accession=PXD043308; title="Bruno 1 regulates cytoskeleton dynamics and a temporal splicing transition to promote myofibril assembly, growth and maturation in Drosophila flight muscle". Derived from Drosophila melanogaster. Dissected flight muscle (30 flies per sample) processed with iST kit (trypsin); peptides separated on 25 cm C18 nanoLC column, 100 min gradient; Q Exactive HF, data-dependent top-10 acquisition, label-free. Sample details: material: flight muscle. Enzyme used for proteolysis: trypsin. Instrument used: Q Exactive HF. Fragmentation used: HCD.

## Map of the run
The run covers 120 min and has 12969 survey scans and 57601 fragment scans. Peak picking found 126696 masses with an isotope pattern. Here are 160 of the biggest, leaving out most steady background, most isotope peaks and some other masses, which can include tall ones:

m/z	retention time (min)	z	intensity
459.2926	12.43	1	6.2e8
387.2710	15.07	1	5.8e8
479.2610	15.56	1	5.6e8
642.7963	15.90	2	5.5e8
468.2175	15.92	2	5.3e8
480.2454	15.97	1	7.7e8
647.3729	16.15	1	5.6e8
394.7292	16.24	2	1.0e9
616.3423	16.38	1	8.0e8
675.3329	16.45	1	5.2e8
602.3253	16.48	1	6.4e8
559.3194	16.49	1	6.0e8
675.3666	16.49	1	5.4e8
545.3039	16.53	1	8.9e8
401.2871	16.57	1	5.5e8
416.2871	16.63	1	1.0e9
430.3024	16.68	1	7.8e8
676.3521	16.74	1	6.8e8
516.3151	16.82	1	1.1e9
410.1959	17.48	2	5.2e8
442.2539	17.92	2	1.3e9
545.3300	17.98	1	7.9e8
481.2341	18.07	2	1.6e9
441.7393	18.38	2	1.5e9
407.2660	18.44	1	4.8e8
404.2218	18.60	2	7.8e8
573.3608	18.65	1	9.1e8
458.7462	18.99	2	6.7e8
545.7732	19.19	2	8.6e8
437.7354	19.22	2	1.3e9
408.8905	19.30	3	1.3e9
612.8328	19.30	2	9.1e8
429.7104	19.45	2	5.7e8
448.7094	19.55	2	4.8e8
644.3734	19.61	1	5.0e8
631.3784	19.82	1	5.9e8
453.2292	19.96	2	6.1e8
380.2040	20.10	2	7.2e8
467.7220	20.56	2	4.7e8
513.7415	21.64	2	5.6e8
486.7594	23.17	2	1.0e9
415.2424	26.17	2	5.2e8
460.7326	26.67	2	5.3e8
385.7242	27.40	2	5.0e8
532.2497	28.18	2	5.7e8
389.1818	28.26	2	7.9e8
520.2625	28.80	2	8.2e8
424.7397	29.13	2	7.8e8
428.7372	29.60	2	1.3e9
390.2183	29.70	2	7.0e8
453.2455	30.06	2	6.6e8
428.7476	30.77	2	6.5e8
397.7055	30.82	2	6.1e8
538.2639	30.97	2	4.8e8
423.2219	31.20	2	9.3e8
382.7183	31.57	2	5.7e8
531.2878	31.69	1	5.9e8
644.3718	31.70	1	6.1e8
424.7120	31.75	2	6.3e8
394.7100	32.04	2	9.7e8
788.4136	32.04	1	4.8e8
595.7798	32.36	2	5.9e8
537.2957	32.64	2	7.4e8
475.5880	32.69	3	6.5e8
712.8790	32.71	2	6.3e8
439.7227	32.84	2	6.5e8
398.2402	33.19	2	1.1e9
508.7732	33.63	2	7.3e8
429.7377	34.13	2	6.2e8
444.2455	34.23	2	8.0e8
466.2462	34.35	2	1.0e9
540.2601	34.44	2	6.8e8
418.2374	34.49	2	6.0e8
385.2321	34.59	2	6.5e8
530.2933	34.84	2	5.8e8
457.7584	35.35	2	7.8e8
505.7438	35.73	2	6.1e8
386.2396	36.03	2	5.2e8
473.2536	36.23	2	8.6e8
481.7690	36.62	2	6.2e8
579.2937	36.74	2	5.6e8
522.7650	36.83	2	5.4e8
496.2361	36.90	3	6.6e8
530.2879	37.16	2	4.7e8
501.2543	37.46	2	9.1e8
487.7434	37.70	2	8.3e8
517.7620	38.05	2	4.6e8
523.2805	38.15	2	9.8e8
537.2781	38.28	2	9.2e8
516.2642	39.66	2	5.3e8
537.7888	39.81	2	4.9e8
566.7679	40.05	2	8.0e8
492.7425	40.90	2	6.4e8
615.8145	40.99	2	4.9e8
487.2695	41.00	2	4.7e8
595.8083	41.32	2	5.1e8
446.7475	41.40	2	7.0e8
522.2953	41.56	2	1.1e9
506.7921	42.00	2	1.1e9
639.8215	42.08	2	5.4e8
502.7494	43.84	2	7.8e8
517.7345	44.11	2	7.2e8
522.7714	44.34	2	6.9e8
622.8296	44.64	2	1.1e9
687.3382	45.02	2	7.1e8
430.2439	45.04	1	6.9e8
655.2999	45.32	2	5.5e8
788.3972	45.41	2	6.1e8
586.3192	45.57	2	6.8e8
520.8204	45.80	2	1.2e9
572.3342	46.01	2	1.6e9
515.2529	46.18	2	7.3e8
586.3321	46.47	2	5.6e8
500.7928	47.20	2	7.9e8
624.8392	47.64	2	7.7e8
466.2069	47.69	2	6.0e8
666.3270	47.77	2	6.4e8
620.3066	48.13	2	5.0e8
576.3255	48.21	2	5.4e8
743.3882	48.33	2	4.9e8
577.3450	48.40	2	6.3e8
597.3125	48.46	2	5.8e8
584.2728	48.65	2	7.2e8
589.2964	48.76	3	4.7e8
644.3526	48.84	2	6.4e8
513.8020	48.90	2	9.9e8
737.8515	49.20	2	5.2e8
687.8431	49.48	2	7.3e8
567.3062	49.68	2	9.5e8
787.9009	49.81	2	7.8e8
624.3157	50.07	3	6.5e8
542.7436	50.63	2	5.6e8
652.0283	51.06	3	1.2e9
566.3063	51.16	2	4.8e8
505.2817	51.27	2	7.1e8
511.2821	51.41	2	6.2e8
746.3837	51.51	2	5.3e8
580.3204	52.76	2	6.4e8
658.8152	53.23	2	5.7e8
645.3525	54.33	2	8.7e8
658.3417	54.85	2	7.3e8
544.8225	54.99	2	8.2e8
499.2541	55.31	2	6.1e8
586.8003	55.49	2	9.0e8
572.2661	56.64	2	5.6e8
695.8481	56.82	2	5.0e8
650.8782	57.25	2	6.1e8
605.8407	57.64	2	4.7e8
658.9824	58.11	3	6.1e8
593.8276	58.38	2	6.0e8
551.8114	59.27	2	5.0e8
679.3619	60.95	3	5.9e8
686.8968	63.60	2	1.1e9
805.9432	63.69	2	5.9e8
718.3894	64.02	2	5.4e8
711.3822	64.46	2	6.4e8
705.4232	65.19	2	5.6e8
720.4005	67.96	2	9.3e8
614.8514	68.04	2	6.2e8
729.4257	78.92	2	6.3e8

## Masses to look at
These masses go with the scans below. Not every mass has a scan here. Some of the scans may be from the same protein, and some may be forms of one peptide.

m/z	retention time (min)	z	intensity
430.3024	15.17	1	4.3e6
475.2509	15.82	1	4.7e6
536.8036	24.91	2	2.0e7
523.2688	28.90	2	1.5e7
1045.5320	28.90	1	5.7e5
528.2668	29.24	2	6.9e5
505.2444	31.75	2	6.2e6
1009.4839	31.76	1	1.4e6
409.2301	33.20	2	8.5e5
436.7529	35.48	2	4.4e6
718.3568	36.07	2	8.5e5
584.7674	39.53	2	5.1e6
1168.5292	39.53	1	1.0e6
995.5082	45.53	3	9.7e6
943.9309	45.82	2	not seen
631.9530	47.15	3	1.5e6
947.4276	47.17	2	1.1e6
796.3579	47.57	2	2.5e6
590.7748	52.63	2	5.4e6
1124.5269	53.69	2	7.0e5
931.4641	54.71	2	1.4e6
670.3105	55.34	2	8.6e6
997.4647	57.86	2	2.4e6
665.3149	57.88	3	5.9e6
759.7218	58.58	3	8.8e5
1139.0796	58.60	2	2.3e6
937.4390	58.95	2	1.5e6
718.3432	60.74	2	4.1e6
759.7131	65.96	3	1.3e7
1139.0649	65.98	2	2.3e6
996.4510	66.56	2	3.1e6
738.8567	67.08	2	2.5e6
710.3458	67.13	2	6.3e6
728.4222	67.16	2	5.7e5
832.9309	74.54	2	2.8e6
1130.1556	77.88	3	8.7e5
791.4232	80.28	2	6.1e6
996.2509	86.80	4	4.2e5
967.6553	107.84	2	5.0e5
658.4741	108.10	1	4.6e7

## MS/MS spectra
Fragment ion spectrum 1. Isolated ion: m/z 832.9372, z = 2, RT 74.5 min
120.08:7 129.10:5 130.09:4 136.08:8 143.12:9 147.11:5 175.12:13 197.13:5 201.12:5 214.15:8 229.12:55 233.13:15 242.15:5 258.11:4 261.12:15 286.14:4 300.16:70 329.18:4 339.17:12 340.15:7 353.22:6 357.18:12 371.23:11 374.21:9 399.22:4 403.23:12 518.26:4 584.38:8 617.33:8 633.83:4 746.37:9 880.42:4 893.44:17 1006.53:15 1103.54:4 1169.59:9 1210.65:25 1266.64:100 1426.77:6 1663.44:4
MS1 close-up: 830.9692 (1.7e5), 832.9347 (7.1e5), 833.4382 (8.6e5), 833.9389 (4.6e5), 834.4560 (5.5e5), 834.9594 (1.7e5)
What each peak is: 120.08 imm(F); 136.08 imm(Y); 175.12 y_1; 197.13 internal VP; 201.12 a_2; 229.12 b_2; 233.13 internal PY-CO; 261.12 internal PY; 286.14 internal DAV; 300.16 b_3; 371.23 a_4; 374.21 internal PYL; 399.22 b_4; 403.23 y_3; 518.26 y_4; 617.33 y_5; 633.83 y_10++; 746.37 y_6; 893.44 y_7; 1006.53 y_8; 1169.59 y_9; 1266.64 y_10
Possible peptides:
1. IDAVPYLFEVDLDR | probable, 90%

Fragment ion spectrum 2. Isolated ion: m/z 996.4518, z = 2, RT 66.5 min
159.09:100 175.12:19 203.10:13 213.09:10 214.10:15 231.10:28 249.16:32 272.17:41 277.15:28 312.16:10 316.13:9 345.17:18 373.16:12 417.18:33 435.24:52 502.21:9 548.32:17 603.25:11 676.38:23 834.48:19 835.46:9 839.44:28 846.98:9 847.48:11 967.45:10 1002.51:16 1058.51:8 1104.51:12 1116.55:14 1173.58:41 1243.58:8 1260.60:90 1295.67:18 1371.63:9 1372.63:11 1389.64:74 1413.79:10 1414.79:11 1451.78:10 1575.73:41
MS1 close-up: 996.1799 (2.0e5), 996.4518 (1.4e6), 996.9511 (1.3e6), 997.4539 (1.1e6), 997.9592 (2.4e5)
What each peak is: 159.09 imm(W); 175.12 y_1; 203.10 a_2; 213.09 b_2-H2O; 231.10 b_2; 249.16 internal IY-CO; 272.17 y_2; 277.15 internal IY; 316.13 internal EW; 345.17 internal WW-CO; 373.16 internal WW; 417.18 b_3; 435.24 y_3; 502.21 internal EWW; 548.32 y_4; 603.25 b_4; 676.38 y_5; 839.44 y_6; 1002.51 y_7; 1116.55 y_8; 1173.58 y_9; 1243.58 y_10-NH3; 1260.60 y_10; 1371.63 y_11-H2O; 1372.63 y_11-NH3; 1389.64 y_11; 1575.73 y_12
Possible peptides:
1. TEWWESGNYYQIYPR | secure, 99%

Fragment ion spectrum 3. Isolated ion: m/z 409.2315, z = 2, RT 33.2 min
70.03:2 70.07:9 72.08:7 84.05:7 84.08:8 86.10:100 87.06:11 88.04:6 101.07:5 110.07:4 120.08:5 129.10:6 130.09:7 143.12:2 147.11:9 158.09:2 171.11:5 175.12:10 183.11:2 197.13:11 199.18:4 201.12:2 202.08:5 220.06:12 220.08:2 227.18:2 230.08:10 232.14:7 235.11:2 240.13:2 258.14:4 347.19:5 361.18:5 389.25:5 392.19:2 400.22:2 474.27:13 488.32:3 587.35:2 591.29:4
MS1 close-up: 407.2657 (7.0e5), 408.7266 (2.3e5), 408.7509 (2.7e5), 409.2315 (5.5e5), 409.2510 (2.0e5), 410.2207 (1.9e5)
What each peak is: 72.08 imm(V); 84.05 imm(E-H2O); 84.08 imm(K-NH3); 101.07 imm(Q); 158.09 y_1-NH3; 175.12 y_1; 183.11 b_2-H2O; 201.12 b_2; 232.14 y_2; 361.18 y_3; 400.22 precursor-H2O++
Possible peptides:
1. TVQKEGR | uncertain, 60%
2. anything else | uncertain, 40%

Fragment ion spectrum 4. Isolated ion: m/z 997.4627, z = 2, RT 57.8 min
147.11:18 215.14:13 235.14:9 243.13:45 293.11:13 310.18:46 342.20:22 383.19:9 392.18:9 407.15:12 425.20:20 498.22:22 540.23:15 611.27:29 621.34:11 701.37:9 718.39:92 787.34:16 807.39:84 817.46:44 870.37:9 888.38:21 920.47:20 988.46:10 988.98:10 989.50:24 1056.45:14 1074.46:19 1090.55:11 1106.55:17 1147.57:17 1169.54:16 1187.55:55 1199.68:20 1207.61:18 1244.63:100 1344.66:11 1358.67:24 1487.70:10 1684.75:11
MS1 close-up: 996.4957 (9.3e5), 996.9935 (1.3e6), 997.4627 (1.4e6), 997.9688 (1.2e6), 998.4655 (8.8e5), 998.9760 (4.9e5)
What each peak is: 147.11 y_1; 310.18 y_2; 383.19 internal PVAD; 425.20 y_3; 498.22 internal PVADD; 540.23 y_4; 611.27 y_5; 787.34 b_8; 807.39 y_7; 870.37 b_9-H2O; 888.38 b_9; 920.47 y_8; 988.46 precursor-H2O++; 1056.45 b_10-H2O; 1074.46 b_10; 1106.55 y_9; 1169.54 b_11-H2O; 1187.55 b_11; 1207.61 y_10; 1344.66 y_11; 1684.75 b_16
Possible peptides:
1. AGFTSADHTWLPVADDYK | probable, 90%
Probably mixed in: LEVYENPGTGDVPPTFTR (2+), giving 243.13 b_2; 342.20 b_3; 621.34 y_5; 718.39 y_6; 817.46 y_7; 989.50 y_9; 1090.55 y_10; 1147.57 y_11; 1244.63 y_12; 1358.67 y_13

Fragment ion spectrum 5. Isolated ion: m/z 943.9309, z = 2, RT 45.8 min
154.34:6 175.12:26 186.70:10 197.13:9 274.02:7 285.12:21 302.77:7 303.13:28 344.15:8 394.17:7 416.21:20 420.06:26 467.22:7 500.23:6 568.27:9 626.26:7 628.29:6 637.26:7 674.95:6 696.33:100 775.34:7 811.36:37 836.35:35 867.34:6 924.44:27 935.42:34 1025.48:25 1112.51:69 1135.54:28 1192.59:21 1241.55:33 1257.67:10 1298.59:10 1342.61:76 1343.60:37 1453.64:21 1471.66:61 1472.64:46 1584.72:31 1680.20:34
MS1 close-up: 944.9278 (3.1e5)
What each peak is: 175.12 y_1; 285.12 b_3-H2O; 303.13 b_3; 416.21 b_4; 467.22 y_3; 568.27 y_4; 628.29 b_6-H2O; 696.33 y_6; 775.34 b_7; 811.36 y_7; 924.44 y_8; 935.42 precursor-NH3++; 1025.48 y_9; 1112.51 y_10; 1241.55 y_11; 1342.61 y_12; 1453.64 y_13-H2O; 1471.66 y_13; 1584.72 y_14
Possible peptides:
1. SSQIETESTLDGATYER | secure, 99%

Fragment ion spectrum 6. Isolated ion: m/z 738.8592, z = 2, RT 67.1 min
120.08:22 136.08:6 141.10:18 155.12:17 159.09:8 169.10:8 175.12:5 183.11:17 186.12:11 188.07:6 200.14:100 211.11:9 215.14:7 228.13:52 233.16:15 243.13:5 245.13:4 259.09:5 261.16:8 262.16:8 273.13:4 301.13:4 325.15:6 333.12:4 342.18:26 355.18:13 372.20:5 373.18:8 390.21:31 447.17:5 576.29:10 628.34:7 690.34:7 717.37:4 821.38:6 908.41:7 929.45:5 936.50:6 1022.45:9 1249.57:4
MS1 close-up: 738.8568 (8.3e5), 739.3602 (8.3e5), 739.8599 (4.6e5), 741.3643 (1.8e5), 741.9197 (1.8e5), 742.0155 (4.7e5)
What each peak is: 159.09 imm(W); 200.14 a_2; 211.11 b_2-NH3; 228.13 b_2; 273.13 internal NW-CO; 301.13 internal NW; 325.15 b_3-NH3; 333.12 internal NSM; 342.18 b_3; 372.20 y_2-H2O; 373.18 y_2-NH3; 390.21 y_2; 447.17 internal NSMN; 576.29 y_3; 690.34 y_4; 821.38 y_5; 908.41 y_6; 1022.45 y_7; 1249.57 y_9
Possible peptides:
1. NINLNSMNWK(cam)W | favoured, 75%
2. anything else | outside chance, 25%

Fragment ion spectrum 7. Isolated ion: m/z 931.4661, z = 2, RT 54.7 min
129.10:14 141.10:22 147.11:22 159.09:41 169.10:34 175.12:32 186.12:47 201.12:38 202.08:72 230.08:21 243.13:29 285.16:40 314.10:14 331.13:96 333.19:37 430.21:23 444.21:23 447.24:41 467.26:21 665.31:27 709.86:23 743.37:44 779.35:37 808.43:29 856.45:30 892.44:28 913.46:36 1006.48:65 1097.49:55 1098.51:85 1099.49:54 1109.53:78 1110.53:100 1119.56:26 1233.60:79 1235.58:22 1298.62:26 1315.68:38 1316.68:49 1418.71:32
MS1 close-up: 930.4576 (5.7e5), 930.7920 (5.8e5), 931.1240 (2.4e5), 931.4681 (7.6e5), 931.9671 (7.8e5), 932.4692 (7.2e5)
What each peak is: 129.10 y_1-H2O; 147.11 y_1; 159.09 imm(W); 202.08 b_2; 243.13 internal EL; 314.10 b_3-NH3; 331.13 b_3; 333.19 y_2; 430.21 y_3-NH3; 444.21 b_4; 447.24 y_3; 665.31 y_5; 709.86 y_11++; 743.37 b_6; 779.35 y_6; 856.45 b_7; 892.44 y_7; 1006.48 y_8; 1119.56 y_9; 1233.60 y_10
Possible peptides:
1. SNELK(cam)NINLNSMNWK | probable, 90%

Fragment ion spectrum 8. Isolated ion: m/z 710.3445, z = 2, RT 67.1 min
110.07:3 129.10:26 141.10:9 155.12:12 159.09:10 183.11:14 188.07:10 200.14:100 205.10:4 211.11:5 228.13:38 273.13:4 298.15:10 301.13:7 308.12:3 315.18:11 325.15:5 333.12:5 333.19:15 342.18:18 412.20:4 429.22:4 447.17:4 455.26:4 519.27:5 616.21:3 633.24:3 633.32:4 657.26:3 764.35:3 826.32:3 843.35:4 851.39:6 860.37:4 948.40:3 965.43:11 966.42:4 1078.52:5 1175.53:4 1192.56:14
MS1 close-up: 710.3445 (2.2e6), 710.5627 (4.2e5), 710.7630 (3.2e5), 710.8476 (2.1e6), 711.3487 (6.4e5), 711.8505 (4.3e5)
What each peak is: 159.09 imm(W); 200.14 a_2; 205.10 y_1; 211.11 b_2-NH3; 228.13 b_2; 273.13 internal NW-CO; 301.13 internal NW; 315.18 y_2-H2O; 325.15 b_3-NH3; 333.12 internal NSM; 333.19 y_2; 342.18 b_3; 447.17 internal NSMN; 455.26 b_4; 519.27 y_3; 633.32 y_4; 764.35 y_5; 851.39 y_6; 948.40 y_7-NH3; 965.43 y_7; 1078.52 y_8; 1175.53 y_9-NH3; 1192.56 y_9
Possible peptides:
1. NINLNSMNWKW | secure, 99%

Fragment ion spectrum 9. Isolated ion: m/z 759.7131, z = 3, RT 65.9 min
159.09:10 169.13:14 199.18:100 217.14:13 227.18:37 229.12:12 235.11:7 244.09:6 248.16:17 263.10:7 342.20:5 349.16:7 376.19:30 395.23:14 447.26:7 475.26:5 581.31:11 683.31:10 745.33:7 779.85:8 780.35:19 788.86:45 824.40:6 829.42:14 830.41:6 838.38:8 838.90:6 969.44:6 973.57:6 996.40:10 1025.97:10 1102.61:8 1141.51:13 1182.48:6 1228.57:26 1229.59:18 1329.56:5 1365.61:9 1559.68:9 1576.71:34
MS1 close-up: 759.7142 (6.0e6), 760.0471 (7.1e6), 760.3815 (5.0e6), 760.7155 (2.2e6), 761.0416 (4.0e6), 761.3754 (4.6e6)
What each peak is: 159.09 imm(W); 199.18 a_2; 227.18 b_2; 229.12 internal LD; 235.11 internal DF-CO; 244.09 internal EN; 248.16 y_2; 263.10 internal DF; 342.20 internal ILD; 349.16 internal PNH; 376.19 internal LDF; 395.23 y_3; 475.26 internal LDFV; 581.31 y_4; 683.31 y_11++; 779.85 y_13-H2O++; 780.35 y_13-NH3++; 788.86 y_13++; 824.40 y_6; 838.38 y_14++; 969.44 y_16++; 1025.97 y_17++; 1141.51 y_9; 1228.57 y_10; 1365.61 y_11; 1559.68 y_13-NH3; 1576.71 y_13
Possible peptides:
1. IILDFVPNHSSTENEWFTK | secure, 99%

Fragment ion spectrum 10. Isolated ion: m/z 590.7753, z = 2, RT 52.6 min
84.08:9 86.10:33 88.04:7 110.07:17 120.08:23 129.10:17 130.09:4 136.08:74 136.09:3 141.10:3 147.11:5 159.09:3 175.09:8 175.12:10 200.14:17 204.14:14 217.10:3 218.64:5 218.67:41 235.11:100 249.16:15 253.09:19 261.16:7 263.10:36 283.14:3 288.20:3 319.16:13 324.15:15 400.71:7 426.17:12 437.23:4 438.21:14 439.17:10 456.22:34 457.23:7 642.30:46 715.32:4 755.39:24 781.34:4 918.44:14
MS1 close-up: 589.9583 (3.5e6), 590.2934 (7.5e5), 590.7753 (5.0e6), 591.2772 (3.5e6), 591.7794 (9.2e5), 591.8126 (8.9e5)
What each peak is: 84.08 imm(K-NH3); 86.10 imm(L/I); 88.04 a_1; 110.07 imm(H); 120.08 imm(F); 129.10 y_1-H2O; 130.09 y_1-NH3; 136.08 imm(Y); 147.11 y_1; 159.09 imm(W); 204.14 y_2; 235.11 a_2; 253.09 internal HD; 263.10 b_2; 319.16 y_3; 324.15 internal WH; 426.17 b_3; 437.23 internal IWH; 438.21 y_4-H2O; 439.17 internal WHD; 456.22 y_4; 642.30 y_5; 755.39 y_6; 918.44 y_7
Possible peptides:
1. DFYIWHDGK | secure, 99%

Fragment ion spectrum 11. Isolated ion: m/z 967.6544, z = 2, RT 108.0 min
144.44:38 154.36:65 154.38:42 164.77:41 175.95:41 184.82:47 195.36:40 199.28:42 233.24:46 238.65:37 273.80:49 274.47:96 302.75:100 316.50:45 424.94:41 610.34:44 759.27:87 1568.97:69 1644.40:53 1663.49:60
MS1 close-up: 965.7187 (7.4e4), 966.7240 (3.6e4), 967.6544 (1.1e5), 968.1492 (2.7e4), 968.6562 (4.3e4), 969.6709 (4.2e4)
What each peak is: no assignments
Possible peptides: not identified

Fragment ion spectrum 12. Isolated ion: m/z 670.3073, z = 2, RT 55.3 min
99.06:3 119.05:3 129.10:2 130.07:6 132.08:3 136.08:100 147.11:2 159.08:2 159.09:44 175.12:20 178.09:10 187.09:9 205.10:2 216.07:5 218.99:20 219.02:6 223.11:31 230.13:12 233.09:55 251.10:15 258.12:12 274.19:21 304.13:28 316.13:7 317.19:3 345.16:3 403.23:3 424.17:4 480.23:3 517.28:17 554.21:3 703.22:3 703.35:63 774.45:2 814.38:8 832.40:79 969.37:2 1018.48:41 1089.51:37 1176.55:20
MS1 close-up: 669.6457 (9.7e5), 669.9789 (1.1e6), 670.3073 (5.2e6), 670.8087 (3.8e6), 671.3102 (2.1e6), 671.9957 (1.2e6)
What each peak is: 136.08 imm(Y); 159.08 internal SA; 159.09 imm(W); 175.12 y_1; 223.11 a_2; 230.13 internal AW-CO; 233.09 b_2-H2O; 251.10 b_2; 258.12 internal AW; 274.19 y_2; 304.13 b_3-H2O; 316.13 internal WE; 345.16 internal SAW; 403.23 y_3; 517.28 y_4; 703.35 y_5; 814.38 y_6-H2O; 832.40 y_6; 1018.48 y_7; 1089.51 y_8; 1176.55 y_9
Possible peptides:
1. YSAWEWNEVR | secure, 99%

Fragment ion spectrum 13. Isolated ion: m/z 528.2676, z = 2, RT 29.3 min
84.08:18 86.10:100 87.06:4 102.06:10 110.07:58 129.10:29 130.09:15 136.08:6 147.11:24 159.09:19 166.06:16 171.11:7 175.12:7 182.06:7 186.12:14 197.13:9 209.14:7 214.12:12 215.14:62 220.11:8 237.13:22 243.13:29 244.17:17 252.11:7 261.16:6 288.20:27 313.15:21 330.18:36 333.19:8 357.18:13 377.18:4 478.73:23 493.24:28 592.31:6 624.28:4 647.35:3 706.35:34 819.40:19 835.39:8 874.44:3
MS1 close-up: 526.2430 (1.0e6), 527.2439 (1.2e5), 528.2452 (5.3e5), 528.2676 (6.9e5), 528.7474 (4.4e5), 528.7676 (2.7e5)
What each peak is: 84.08 imm(K-NH3); 110.07 imm(H); 129.10 y_1-H2O; 130.09 y_1-NH3; 147.11 y_1; 159.09 imm(W); 209.14 a_2; 237.13 b_2; 333.19 y_2; 478.73 y_9++; 647.35 y_6; 819.40 y_8
Possible peptides:
1. VHGDVGSAWK | secure, 99%

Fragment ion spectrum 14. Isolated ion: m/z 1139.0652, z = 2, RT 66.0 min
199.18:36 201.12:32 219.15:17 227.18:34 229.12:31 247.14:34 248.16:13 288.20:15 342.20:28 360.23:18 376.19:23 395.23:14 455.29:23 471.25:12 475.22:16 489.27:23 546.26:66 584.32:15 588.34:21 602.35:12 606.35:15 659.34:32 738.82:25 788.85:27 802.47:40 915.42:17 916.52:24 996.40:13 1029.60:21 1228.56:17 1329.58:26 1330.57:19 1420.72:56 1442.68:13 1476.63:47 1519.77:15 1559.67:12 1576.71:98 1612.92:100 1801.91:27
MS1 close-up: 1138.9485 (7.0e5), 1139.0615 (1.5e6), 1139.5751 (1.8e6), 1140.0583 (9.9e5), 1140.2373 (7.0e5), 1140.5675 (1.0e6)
Same neutral mass as scan 9, in a different charge state and at about the same time. The peaks in common include that scan's b_2, y_2, y_3, y_10, y_13 and y_13++.
What each peak is: 199.18 a_2; 227.18 b_2; 248.16 y_2; 342.20 internal ILD; 376.19 internal LDF; 395.23 y_3; 455.29 b_4; 489.27 internal ILDF; 602.35 b_5; 788.85 y_13++; 1228.56 y_10; 1559.67 y_13-NH3; 1576.71 y_13
Possible peptides:
1. IILDFVPNHSSTENEWFTK | probable, 90%

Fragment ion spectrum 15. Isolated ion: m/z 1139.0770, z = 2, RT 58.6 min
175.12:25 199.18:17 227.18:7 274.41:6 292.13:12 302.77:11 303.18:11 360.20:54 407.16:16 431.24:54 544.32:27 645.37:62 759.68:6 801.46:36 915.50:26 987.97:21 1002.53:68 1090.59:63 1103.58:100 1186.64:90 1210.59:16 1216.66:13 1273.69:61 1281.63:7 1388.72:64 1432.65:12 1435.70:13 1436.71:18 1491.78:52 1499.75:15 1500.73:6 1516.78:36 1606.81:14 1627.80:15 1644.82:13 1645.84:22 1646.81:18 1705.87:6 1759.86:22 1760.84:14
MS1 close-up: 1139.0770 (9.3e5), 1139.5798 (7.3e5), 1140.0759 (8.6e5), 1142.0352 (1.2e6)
What each peak is: 175.12 y_1; 199.18 a_2; 227.18 b_2; 292.13 internal SGF; 303.18 y_2; 360.20 y_3; 407.16 internal SGFD; 431.24 y_4; 544.32 y_5; 645.37 y_6; 801.46 y_8; 915.50 y_9; 1002.53 y_10; 1103.58 y_11; 1216.66 y_12; 1273.69 y_13; 1388.72 y_14; 1499.75 y_15-NH3; 1516.78 y_15; 1627.80 y_16-NH3; 1644.82 y_16; 1759.86 y_17
Possible peptides:
1. LISGFDQQDGLTSNGVTLAGQR | secure, 99%

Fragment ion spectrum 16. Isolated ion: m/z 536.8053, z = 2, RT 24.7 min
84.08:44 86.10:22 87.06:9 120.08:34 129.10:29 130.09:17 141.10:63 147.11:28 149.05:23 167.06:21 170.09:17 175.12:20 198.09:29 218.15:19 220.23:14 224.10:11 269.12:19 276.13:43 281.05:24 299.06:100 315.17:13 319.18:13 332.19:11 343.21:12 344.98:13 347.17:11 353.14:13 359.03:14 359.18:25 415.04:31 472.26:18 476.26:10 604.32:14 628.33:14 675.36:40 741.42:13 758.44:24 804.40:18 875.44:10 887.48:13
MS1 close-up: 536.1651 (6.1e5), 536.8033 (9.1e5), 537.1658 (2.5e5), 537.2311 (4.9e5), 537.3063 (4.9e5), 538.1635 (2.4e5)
What each peak is: no assignments
Possible peptides: no reliable match

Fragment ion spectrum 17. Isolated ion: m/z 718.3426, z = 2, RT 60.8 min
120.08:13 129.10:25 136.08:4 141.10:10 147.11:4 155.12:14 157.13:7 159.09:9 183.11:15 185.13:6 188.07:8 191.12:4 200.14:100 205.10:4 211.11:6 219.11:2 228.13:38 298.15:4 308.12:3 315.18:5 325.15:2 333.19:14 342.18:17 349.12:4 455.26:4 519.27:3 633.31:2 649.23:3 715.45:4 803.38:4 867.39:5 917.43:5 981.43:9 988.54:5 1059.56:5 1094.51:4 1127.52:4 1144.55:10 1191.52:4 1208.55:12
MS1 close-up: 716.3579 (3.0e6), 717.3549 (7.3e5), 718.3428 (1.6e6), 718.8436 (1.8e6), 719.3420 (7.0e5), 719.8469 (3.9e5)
Against scan 8, the neutral mass is about 16.00 Da heavier. Shared peaks include scan 8's b_2, b_3, b_4, y_1, y_2, y_3 and y_4. Moved by the same mass: that scan's y_6 to 867.39, y_7 to 981.43, y_8 to 1094.51, y_9 to 1208.55.
What each peak is: 159.09 imm(W); 200.14 a_2; 205.10 y_1; 211.11 b_2-NH3; 228.13 b_2; 315.18 y_2-H2O; 325.15 b_3-NH3; 333.19 y_2; 342.18 b_3; 349.12 internal NSM(ox); 455.26 b_4; 519.27 y_3; 633.31 y_4; 803.38 y_6-CH4SO; 867.39 y_6; 917.43 y_7-CH4SO; 981.43 y_7; 1094.51 y_8; 1144.55 y_9-CH4SO; 1191.52 y_9-NH3; 1208.55 y_9
Possible peptides:
1. NINLNSM(ox)NWKW | secure, 99%

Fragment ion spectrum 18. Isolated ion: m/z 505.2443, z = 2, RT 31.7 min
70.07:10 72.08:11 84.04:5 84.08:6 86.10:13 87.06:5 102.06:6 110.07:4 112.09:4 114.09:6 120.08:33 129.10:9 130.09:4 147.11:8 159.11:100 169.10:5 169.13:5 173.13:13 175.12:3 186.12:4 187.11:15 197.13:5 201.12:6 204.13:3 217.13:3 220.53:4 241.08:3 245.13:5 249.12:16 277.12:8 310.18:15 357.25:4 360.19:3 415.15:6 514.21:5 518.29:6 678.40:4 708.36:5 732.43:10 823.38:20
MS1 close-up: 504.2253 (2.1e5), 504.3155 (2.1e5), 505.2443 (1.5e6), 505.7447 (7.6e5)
What each peak is: 70.07 imm(P); 72.08 imm(V); 84.08 imm(K-NH3); 129.10 y_1-H2O; 130.09 y_1-NH3; 147.11 y_1; 159.11 a_2; 169.10 b_2-H2O; 169.13 internal PV-CO; 187.11 b_2; 197.13 internal PV; 310.18 y_2; 360.19 internal PVY; 415.15 internal DSDP; 708.36 y_6; 823.38 y_7
Possible peptides:
1. SVDSDPVYK | secure, 99%

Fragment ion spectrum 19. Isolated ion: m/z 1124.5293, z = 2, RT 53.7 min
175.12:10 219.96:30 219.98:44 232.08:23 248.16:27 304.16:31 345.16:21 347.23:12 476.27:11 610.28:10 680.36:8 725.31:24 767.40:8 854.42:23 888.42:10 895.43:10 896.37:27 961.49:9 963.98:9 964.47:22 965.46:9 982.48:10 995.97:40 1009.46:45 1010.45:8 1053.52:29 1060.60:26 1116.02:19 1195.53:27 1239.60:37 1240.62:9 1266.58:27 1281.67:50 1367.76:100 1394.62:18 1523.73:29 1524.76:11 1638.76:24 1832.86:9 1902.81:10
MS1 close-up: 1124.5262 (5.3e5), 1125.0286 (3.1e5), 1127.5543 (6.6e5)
What each peak is: 232.08 b_2; 248.16 y_2; 345.16 b_3; 347.23 y_3; 476.27 y_4; 610.28 b_6; 680.36 y_6; 725.31 b_7; 767.40 y_7; 854.42 y_8; 888.42 y_16++; 896.37 b_9; 964.47 y_9-H2O; 965.46 y_9-NH3; 982.48 y_9; 1009.46 b_10; 1053.52 y_10; 1116.02 precursor-NH3++; 1195.53 b_11; 1239.60 y_11; 1266.58 b_12; 1394.62 b_13; 1523.73 y_14; 1638.76 y_15; 1832.86 y_17
Possible peptides:
1. AC(cam)IAGHDGNIWAQSSGFEVTK | secure, 99%

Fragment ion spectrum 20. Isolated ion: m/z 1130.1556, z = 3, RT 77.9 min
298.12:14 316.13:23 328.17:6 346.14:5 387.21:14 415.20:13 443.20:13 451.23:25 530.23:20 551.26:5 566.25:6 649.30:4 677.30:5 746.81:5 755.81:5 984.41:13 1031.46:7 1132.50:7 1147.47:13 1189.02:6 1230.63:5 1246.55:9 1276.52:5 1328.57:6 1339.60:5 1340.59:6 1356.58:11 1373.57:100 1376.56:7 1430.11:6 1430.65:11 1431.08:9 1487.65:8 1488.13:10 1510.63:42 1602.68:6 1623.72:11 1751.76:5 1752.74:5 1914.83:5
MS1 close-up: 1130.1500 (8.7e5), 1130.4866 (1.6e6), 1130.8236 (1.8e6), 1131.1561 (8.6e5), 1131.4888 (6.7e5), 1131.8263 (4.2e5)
What each peak is: 298.12 b_3-H2O; 316.13 b_3; 328.17 internal PMV; 346.14 internal MVD; 387.21 a_4; 415.20 b_4; 443.20 internal PMVD; 451.23 y_3; 530.23 b_5; 566.25 y_4; 649.30 a_6; 677.30 b_6; 746.81 y_12-H2O++; 755.81 y_12++; 984.41 y_8; 1031.46 y_16++; 1132.50 y_18++; 1147.47 y_9; 1189.02 y_19++; 1246.55 y_20++; 1276.52 y_10; 1356.58 y_22++; 1373.57 y_11; 1430.11 y_23++; 1487.65 y_24++; 1510.63 y_12; 1602.68 y_26++; 1623.72 y_13; 1751.76 y_14; 1914.83 y_15
Possible peptides:
1. SPMVDFGYDISDFYQIHPEYGTMEDFER | secure, 99%

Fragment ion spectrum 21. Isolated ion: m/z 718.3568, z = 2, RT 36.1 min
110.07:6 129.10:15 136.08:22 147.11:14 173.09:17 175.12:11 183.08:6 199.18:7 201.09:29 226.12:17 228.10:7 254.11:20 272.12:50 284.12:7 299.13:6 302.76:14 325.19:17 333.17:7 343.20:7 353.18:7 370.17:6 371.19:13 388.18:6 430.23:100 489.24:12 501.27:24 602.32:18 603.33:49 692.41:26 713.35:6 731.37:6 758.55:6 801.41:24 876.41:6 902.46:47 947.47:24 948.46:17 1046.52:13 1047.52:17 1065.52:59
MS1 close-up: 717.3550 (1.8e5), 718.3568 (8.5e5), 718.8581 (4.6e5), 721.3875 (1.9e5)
What each peak is: 129.10 y_1-H2O; 136.08 imm(Y); 147.11 y_1; 173.09 a_2; 183.08 b_2-H2O; 201.09 b_2; 226.12 internal APG; 254.11 b_3-H2O; 272.12 b_3; 284.12 internal PGE; 333.17 y_3; 343.20 a_4; 353.18 b_4-H2O; 371.19 b_4; 430.23 y_4; 501.27 y_5; 602.32 y_6; 713.35 y_7-NH3; 801.41 y_8; 902.46 y_9; 1047.52 y_10-H2O; 1065.52 y_10
Possible peptides:
1. EAAVYTAQTAPGEK | secure, 99%

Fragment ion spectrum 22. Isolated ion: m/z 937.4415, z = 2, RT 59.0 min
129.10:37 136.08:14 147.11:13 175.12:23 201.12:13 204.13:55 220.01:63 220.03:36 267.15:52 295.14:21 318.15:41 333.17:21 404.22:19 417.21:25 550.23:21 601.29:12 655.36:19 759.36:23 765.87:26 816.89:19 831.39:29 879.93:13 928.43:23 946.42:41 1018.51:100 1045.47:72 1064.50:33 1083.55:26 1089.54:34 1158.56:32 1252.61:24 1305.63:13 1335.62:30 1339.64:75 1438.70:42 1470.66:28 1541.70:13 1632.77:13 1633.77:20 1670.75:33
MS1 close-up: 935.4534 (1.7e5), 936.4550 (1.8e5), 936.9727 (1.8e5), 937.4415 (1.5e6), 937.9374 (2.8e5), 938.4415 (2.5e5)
What each peak is: 129.10 y_1-H2O; 147.11 y_1; 267.15 a_2; 295.14 b_2; 550.23 b_5-H2O; 601.29 y_5; 831.39 y_7; 928.43 precursor-NH3++; 946.42 y_8; 1045.47 y_9; 1158.56 y_10; 1305.63 y_11
Possible peptides:
1. FFTGDFIVDTESETHK via the M+1 peak | secure, 99%

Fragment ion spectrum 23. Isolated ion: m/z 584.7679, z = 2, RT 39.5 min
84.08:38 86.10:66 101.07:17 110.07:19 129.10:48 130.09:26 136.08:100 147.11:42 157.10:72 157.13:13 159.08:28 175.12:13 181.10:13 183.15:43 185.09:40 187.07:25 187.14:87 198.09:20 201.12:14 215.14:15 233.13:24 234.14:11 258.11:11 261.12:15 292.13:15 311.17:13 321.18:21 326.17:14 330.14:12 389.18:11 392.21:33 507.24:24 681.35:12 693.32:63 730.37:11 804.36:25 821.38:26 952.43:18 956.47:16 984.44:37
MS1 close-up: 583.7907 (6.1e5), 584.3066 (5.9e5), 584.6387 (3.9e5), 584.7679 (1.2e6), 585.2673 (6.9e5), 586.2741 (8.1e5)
What each peak is: 84.08 imm(K-NH3); 101.07 imm(Q); 129.10 y_1-H2O; 130.09 y_1-NH3; 136.08 imm(Y); 147.11 y_1; 157.10 a_2; 159.08 internal AS; 185.09 b_2; 187.07 internal DA; 233.13 internal PY-CO; 234.14 y_2; 261.12 internal PY; 292.13 internal YQ; 321.18 y_3; 330.14 b_3-H2O; 389.18 internal PYQ; 392.21 y_4; 507.24 y_5; 693.32 y_6; 804.36 y_7-NH3; 821.38 y_7; 984.44 y_8
Possible peptides:
1. SPYQWDASSK | secure, 99%

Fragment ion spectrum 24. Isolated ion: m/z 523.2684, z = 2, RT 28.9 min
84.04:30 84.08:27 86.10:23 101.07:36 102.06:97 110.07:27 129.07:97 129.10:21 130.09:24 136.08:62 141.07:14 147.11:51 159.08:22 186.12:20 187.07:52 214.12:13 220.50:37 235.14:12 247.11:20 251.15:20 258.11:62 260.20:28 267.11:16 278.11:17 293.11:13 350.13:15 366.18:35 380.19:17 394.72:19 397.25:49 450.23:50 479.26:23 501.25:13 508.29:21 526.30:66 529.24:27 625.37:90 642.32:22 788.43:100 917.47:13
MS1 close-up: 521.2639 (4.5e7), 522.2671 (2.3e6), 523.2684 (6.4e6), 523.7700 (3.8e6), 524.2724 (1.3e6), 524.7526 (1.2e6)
What each peak is: 84.04 imm(E-H2O); 84.08 imm(K-NH3); 86.10 imm(L/I); 101.07 a_2; 102.06 imm(E); 110.07 imm(H); 129.07 b_2; 129.10 y_1-H2O; 130.09 y_1-NH3; 136.08 imm(Y); 147.11 y_1; 159.08 internal GE-CO; 187.07 internal GE; 251.15 internal HI; 258.11 b_3; 260.20 y_2; 267.11 internal EH; 293.11 internal EY; 350.13 internal GEY; 366.18 internal VEH; 380.19 internal EHI; 394.72 y_6++; 397.25 y_3; 450.23 y_7-H2O++; 479.26 internal VEHI; 508.29 y_4-H2O; 526.30 y_4; 529.24 internal YVEH; 625.37 y_5; 788.43 y_6; 917.47 y_7
Possible peptides:
1. AGEYVEHIK | secure, 99%

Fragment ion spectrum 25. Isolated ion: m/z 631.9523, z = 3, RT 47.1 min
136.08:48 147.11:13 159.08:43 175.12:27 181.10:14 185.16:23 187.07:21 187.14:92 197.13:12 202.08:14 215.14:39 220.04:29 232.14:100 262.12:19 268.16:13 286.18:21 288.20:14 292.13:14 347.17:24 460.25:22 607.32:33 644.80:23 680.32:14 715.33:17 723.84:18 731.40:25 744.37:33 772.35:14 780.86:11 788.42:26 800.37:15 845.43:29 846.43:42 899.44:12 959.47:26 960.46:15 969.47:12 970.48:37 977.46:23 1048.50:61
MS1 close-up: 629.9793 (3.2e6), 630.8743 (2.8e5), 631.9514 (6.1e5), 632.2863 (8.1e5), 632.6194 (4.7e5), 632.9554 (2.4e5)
What each peak is: 159.08 a_2; 175.12 y_1; 187.07 b_2; 202.08 internal NS; 232.14 y_2; 262.12 internal FN; 347.17 y_3; 460.25 y_4; 607.32 y_5; 644.80 y_11++; 680.32 y_12++; 715.33 y_13-NH3++; 723.84 y_13++; 744.37 y_6; 772.35 y_14-NH3++; 780.86 y_14++; 845.43 y_7; 959.47 y_8
Possible peptides:
1. DAFNSASNQNTHFLDGR | secure, 99%

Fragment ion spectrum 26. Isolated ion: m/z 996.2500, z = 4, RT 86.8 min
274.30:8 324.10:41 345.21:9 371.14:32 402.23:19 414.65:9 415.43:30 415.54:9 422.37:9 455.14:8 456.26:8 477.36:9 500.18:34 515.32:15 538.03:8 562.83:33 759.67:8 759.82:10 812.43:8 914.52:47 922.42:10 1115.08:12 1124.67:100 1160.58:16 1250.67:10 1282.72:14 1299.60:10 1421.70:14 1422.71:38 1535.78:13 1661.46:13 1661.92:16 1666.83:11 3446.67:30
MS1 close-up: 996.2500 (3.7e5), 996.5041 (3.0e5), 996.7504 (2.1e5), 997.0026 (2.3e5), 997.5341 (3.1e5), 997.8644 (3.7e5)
What each peak is: no assignments
Possible peptides: no confident match

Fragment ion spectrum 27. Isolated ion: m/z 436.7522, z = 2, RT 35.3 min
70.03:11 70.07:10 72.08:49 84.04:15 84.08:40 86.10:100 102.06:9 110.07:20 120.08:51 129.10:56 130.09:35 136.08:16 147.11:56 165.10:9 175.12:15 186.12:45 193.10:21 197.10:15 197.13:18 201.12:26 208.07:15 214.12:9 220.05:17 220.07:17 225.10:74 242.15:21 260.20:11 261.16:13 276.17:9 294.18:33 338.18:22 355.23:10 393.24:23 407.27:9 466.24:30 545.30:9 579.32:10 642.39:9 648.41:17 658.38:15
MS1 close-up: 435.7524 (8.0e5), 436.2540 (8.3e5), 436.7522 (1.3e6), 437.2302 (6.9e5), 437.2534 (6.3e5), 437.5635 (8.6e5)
What each peak is: 84.04 imm(Q-NH3); 84.08 imm(K-NH3); 86.10 imm(L/I); 110.07 imm(H); 120.08 imm(F); 129.10 y_1-H2O; 130.09 y_1-NH3; 147.11 y_1; 197.10 a_2; 225.10 b_2; 242.15 internal LQ; 276.17 y_2-H2O; 294.18 y_2; 338.18 b_3; 355.23 internal LQI; 393.24 y_6++; 407.27 y_3; 466.24 b_4; 579.32 b_5; 648.41 y_5
Possible peptides:
1. SHLQIFK | secure, 99%

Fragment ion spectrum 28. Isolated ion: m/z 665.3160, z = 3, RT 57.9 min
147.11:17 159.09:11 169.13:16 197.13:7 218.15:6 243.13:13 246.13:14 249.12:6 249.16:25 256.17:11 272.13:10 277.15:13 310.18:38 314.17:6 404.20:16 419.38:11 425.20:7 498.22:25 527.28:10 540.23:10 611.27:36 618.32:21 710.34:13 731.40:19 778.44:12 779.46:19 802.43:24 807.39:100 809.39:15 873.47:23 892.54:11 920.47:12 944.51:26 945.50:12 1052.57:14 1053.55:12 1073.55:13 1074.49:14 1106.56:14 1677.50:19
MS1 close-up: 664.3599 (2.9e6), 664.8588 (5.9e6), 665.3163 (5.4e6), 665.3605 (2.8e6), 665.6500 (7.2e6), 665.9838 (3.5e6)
The same neutral mass as scan 4, in a different charge state and at about the same time. Shared peaks include that scan's y_1, y_2, y_3, y_4, y_5, y_7, y_8 and y_9.
What each peak is: 147.11 y_1; 159.09 imm(W); 169.13 internal PV-CO; 197.13 internal PV; 249.12 internal FT; 310.18 y_2; 404.20 y_7++; 425.20 y_3; 498.22 internal PVADD; 540.23 y_4; 611.27 y_5; 710.34 y_6; 807.39 y_7; 809.39 y_14++; 920.47 y_8; 1106.56 y_9
Possible peptides:
1. AGFTSADHTWLPVADDYK | secure, 99%
Probably mixed in: AALEAAAIAEAEAK (2+), giving 218.15 y_2; 256.17 b_3; 527.28 b_6; 618.32 y_6; 731.40 y_7; 802.43 y_8; 873.47 y_9; 944.51 y_10; 1073.55 y_11

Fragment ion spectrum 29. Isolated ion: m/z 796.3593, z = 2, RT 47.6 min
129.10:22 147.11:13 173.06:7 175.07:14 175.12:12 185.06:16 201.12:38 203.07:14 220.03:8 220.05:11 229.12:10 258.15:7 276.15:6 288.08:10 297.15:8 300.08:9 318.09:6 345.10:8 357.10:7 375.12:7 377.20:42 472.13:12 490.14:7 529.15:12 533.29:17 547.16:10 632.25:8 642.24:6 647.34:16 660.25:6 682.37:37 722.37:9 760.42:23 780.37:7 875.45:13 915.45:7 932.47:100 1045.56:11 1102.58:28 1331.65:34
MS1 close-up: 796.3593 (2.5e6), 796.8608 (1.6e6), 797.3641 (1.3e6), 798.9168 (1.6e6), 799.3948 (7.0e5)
What each peak is: 129.10 y_1-H2O; 147.11 y_1; 173.06 internal DG; 175.07 a_2; 185.06 b_2-H2O; 201.12 internal VT; 203.07 b_2; 229.12 internal DL; 258.15 y_2-H2O; 276.15 y_2; 288.08 internal DGD; 300.08 b_3-H2O; 318.09 b_3; 345.10 internal DGDG; 357.10 b_4-H2O; 375.12 b_4; 377.20 y_3; 472.13 b_5-H2O; 490.14 b_5; 529.15 b_6-H2O; 533.29 y_5; 547.16 b_6; 632.25 a_7; 642.24 b_7-H2O; 647.34 y_6; 660.25 b_7; 760.42 y_7; 875.45 y_8; 915.45 y_9-NH3; 932.47 y_9; 1045.56 y_10; 1102.58 y_11
Possible peptides:
1. DSDGDGIGDLNGVTEK | secure, 99%

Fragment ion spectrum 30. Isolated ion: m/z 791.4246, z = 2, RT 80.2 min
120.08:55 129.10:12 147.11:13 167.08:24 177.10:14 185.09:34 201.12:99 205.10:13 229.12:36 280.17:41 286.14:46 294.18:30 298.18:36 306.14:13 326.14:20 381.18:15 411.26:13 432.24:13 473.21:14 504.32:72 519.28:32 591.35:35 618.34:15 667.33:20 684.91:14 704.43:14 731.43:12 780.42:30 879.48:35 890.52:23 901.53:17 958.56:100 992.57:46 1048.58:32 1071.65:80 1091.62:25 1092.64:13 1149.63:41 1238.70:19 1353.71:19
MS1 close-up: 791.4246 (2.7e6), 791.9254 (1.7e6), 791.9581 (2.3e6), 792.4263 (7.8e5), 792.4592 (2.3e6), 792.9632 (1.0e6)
What each peak is: 120.08 imm(F); 129.10 y_1-H2O; 147.11 y_1; 167.08 internal SP-H2O; 177.10 internal GF-CO; 185.09 internal SP; 201.12 a_2; 205.10 internal GF; 229.12 b_2; 280.17 internal LSP-H2O; 286.14 b_3; 294.18 y_2; 298.18 internal LSP; 306.14 internal GFT; 411.26 internal LSPI; 504.32 y_4; 591.35 y_5; 704.43 y_6; 890.52 y_7; 1048.58 y_9; 1149.63 y_10; 1353.71 y_12
Possible peptides:
1. DIGFTGTWLSPIFK | probable, 90%
Probably mixed in: VDPSIIGGLIVSIGDK (2+), giving 432.24 y_4; 519.28 y_5; 618.34 y_6; 731.43 y_7; 901.53 y_9; 958.56 y_10; 1071.65 y_11

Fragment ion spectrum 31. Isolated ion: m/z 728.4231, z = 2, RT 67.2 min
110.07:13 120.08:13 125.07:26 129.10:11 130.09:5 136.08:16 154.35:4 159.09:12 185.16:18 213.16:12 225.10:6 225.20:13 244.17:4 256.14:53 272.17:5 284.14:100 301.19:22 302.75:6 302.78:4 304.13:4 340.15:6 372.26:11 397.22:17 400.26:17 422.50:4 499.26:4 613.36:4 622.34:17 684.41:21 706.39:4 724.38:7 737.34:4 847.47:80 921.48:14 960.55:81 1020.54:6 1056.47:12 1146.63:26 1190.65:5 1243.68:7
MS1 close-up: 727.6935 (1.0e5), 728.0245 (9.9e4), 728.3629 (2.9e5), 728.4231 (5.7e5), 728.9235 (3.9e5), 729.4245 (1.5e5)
What each peak is: 129.10 y_1-H2O; 130.09 y_1-NH3; 136.08 imm(Y); 159.09 imm(W); 185.16 a_2; 213.16 b_2; 244.17 y_2; 256.14 internal PW-CO; 284.14 internal PW; 301.19 y_3; 397.22 internal LPW; 400.26 y_4; 613.36 y_6; 622.34 y_11++; 684.41 y_7; 847.47 y_8; 960.55 y_9; 1146.63 y_10; 1243.68 y_11
Possible peptides:
1. VLPWIYANVVGPK | secure, 99%

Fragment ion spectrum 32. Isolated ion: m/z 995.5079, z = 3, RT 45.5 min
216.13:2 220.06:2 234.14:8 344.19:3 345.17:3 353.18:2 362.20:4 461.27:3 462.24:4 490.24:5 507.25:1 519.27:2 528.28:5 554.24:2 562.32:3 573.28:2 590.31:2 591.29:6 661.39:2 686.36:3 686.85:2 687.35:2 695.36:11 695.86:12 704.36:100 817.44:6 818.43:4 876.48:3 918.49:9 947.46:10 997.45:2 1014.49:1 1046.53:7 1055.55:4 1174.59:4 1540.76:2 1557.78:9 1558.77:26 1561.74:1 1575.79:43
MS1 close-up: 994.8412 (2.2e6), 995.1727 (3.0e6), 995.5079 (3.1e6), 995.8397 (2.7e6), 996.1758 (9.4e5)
What each peak is: no assignments
Possible peptides: not identified

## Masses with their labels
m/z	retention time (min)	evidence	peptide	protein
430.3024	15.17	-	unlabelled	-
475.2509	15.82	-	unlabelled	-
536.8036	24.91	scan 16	unlabelled	-
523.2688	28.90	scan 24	AGEYVEHIK	Mal-A1
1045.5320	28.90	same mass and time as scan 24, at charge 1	AGEYVEHIK	Mal-A1
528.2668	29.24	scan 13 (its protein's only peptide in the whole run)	VHGDVGSAWK	Idgf3 (rests on one peptide)
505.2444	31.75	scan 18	SVDSDPVYK	Mal-A1
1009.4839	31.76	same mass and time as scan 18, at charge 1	SVDSDPVYK	Mal-A1
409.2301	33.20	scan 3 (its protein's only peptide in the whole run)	TVQKEGR (uncertain)	RalGPS, if the peptide is right (rests on one peptide)
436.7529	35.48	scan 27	SHLQIFK	Mal-A1
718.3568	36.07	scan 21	EAAVYTAQTAPGEK	Aats-val-RA
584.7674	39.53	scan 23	SPYQWDASSK	Mal-A1
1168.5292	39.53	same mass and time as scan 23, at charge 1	SPYQWDASSK	Mal-A1
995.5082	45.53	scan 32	unlabelled	-
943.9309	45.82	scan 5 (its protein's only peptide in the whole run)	SSQIETESTLDGATYER	fh (rests on one peptide)
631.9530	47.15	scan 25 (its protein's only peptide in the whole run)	DAFNSASNQNTHFLDGR	IP20449p (B3DNE9) (rests on one peptide)
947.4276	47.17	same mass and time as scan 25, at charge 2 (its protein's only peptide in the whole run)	DAFNSASNQNTHFLDGR	IP20449p (B3DNE9) (rests on one peptide)
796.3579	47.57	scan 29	DSDGDGIGDLNGVTEK	Mal-A1
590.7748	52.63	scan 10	DFYIWHDGK	Mal-A1
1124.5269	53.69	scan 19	AC(cam)IAGHDGNIWAQSSGFEVTK	chic
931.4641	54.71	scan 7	SNELK(cam)NINLNSMNWK	mt:ATPase8
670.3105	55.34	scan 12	YSAWEWNEVR	Mal-A1
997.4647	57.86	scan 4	AGFTSADHTWLPVADDYK	Mal-A1
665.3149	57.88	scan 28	AGFTSADHTWLPVADDYK	Mal-A1
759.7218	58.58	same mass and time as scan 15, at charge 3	LISGFDQQDGLTSNGVTLAGQR	chic
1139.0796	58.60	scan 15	LISGFDQQDGLTSNGVTLAGQR	chic
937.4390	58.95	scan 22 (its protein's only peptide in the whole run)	FFTGDFIVDTESETHK via the M+1 peak	Idgf3 (rests on one peptide)
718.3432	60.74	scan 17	NINLNSM(ox)NWKW	mt:ATPase8
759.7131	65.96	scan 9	IILDFVPNHSSTENEWFTK	Mal-A1
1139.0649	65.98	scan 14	IILDFVPNHSSTENEWFTK	Mal-A1
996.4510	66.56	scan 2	TEWWESGNYYQIYPR	Mal-A1
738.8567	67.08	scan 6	NINLNSMNWK(cam)W (uncertain)	mt:ATPase8, if the peptide is right
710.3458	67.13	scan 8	NINLNSMNWKW	mt:ATPase8
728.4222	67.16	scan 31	VLPWIYANVVGPK	spidey
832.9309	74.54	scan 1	IDAVPYLFEVDLDR	Mal-A1
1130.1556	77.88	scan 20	SPMVDFGYDISDFYQIHPEYGTMEDFER	Mal-A1
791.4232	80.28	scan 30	DIGFTGTWLSPIFK	Mal-A1
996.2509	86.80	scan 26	unlabelled	-
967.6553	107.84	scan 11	unlabelled	-
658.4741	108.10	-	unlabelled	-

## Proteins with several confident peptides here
- Scans 1, 2, 4, 9, 10, 12, 14, 18, 20, 23, 24, 27, 28, 29 and 30: 13 peptides of Maltase A1 (Mal-A1, P07190). These scans cover residues 20-34, 38-53, 59-100, 112-148, 168-177, 220-233, 335-343, 433-460 and 473-479 of its 577 residues.
- Scans 7, 8 and 17: 2 peptides of ATP synthase protein 8 (mt:ATPase8, P84345). These scans cover residues 38-53 of its 53 residues. Scan 6 may belong here too.
- Scans 13 and 22: 2 peptides of Chitinase-like protein Idgf3 (Idgf3, Q8MLZ7). These scans cover residues 162-171 and 176-191 of its 441 residues.
- Scans 15 and 19: 2 peptides of Profilin (chic, P25843). These scans cover residues 20-40 and 46-67 of its 126 residues.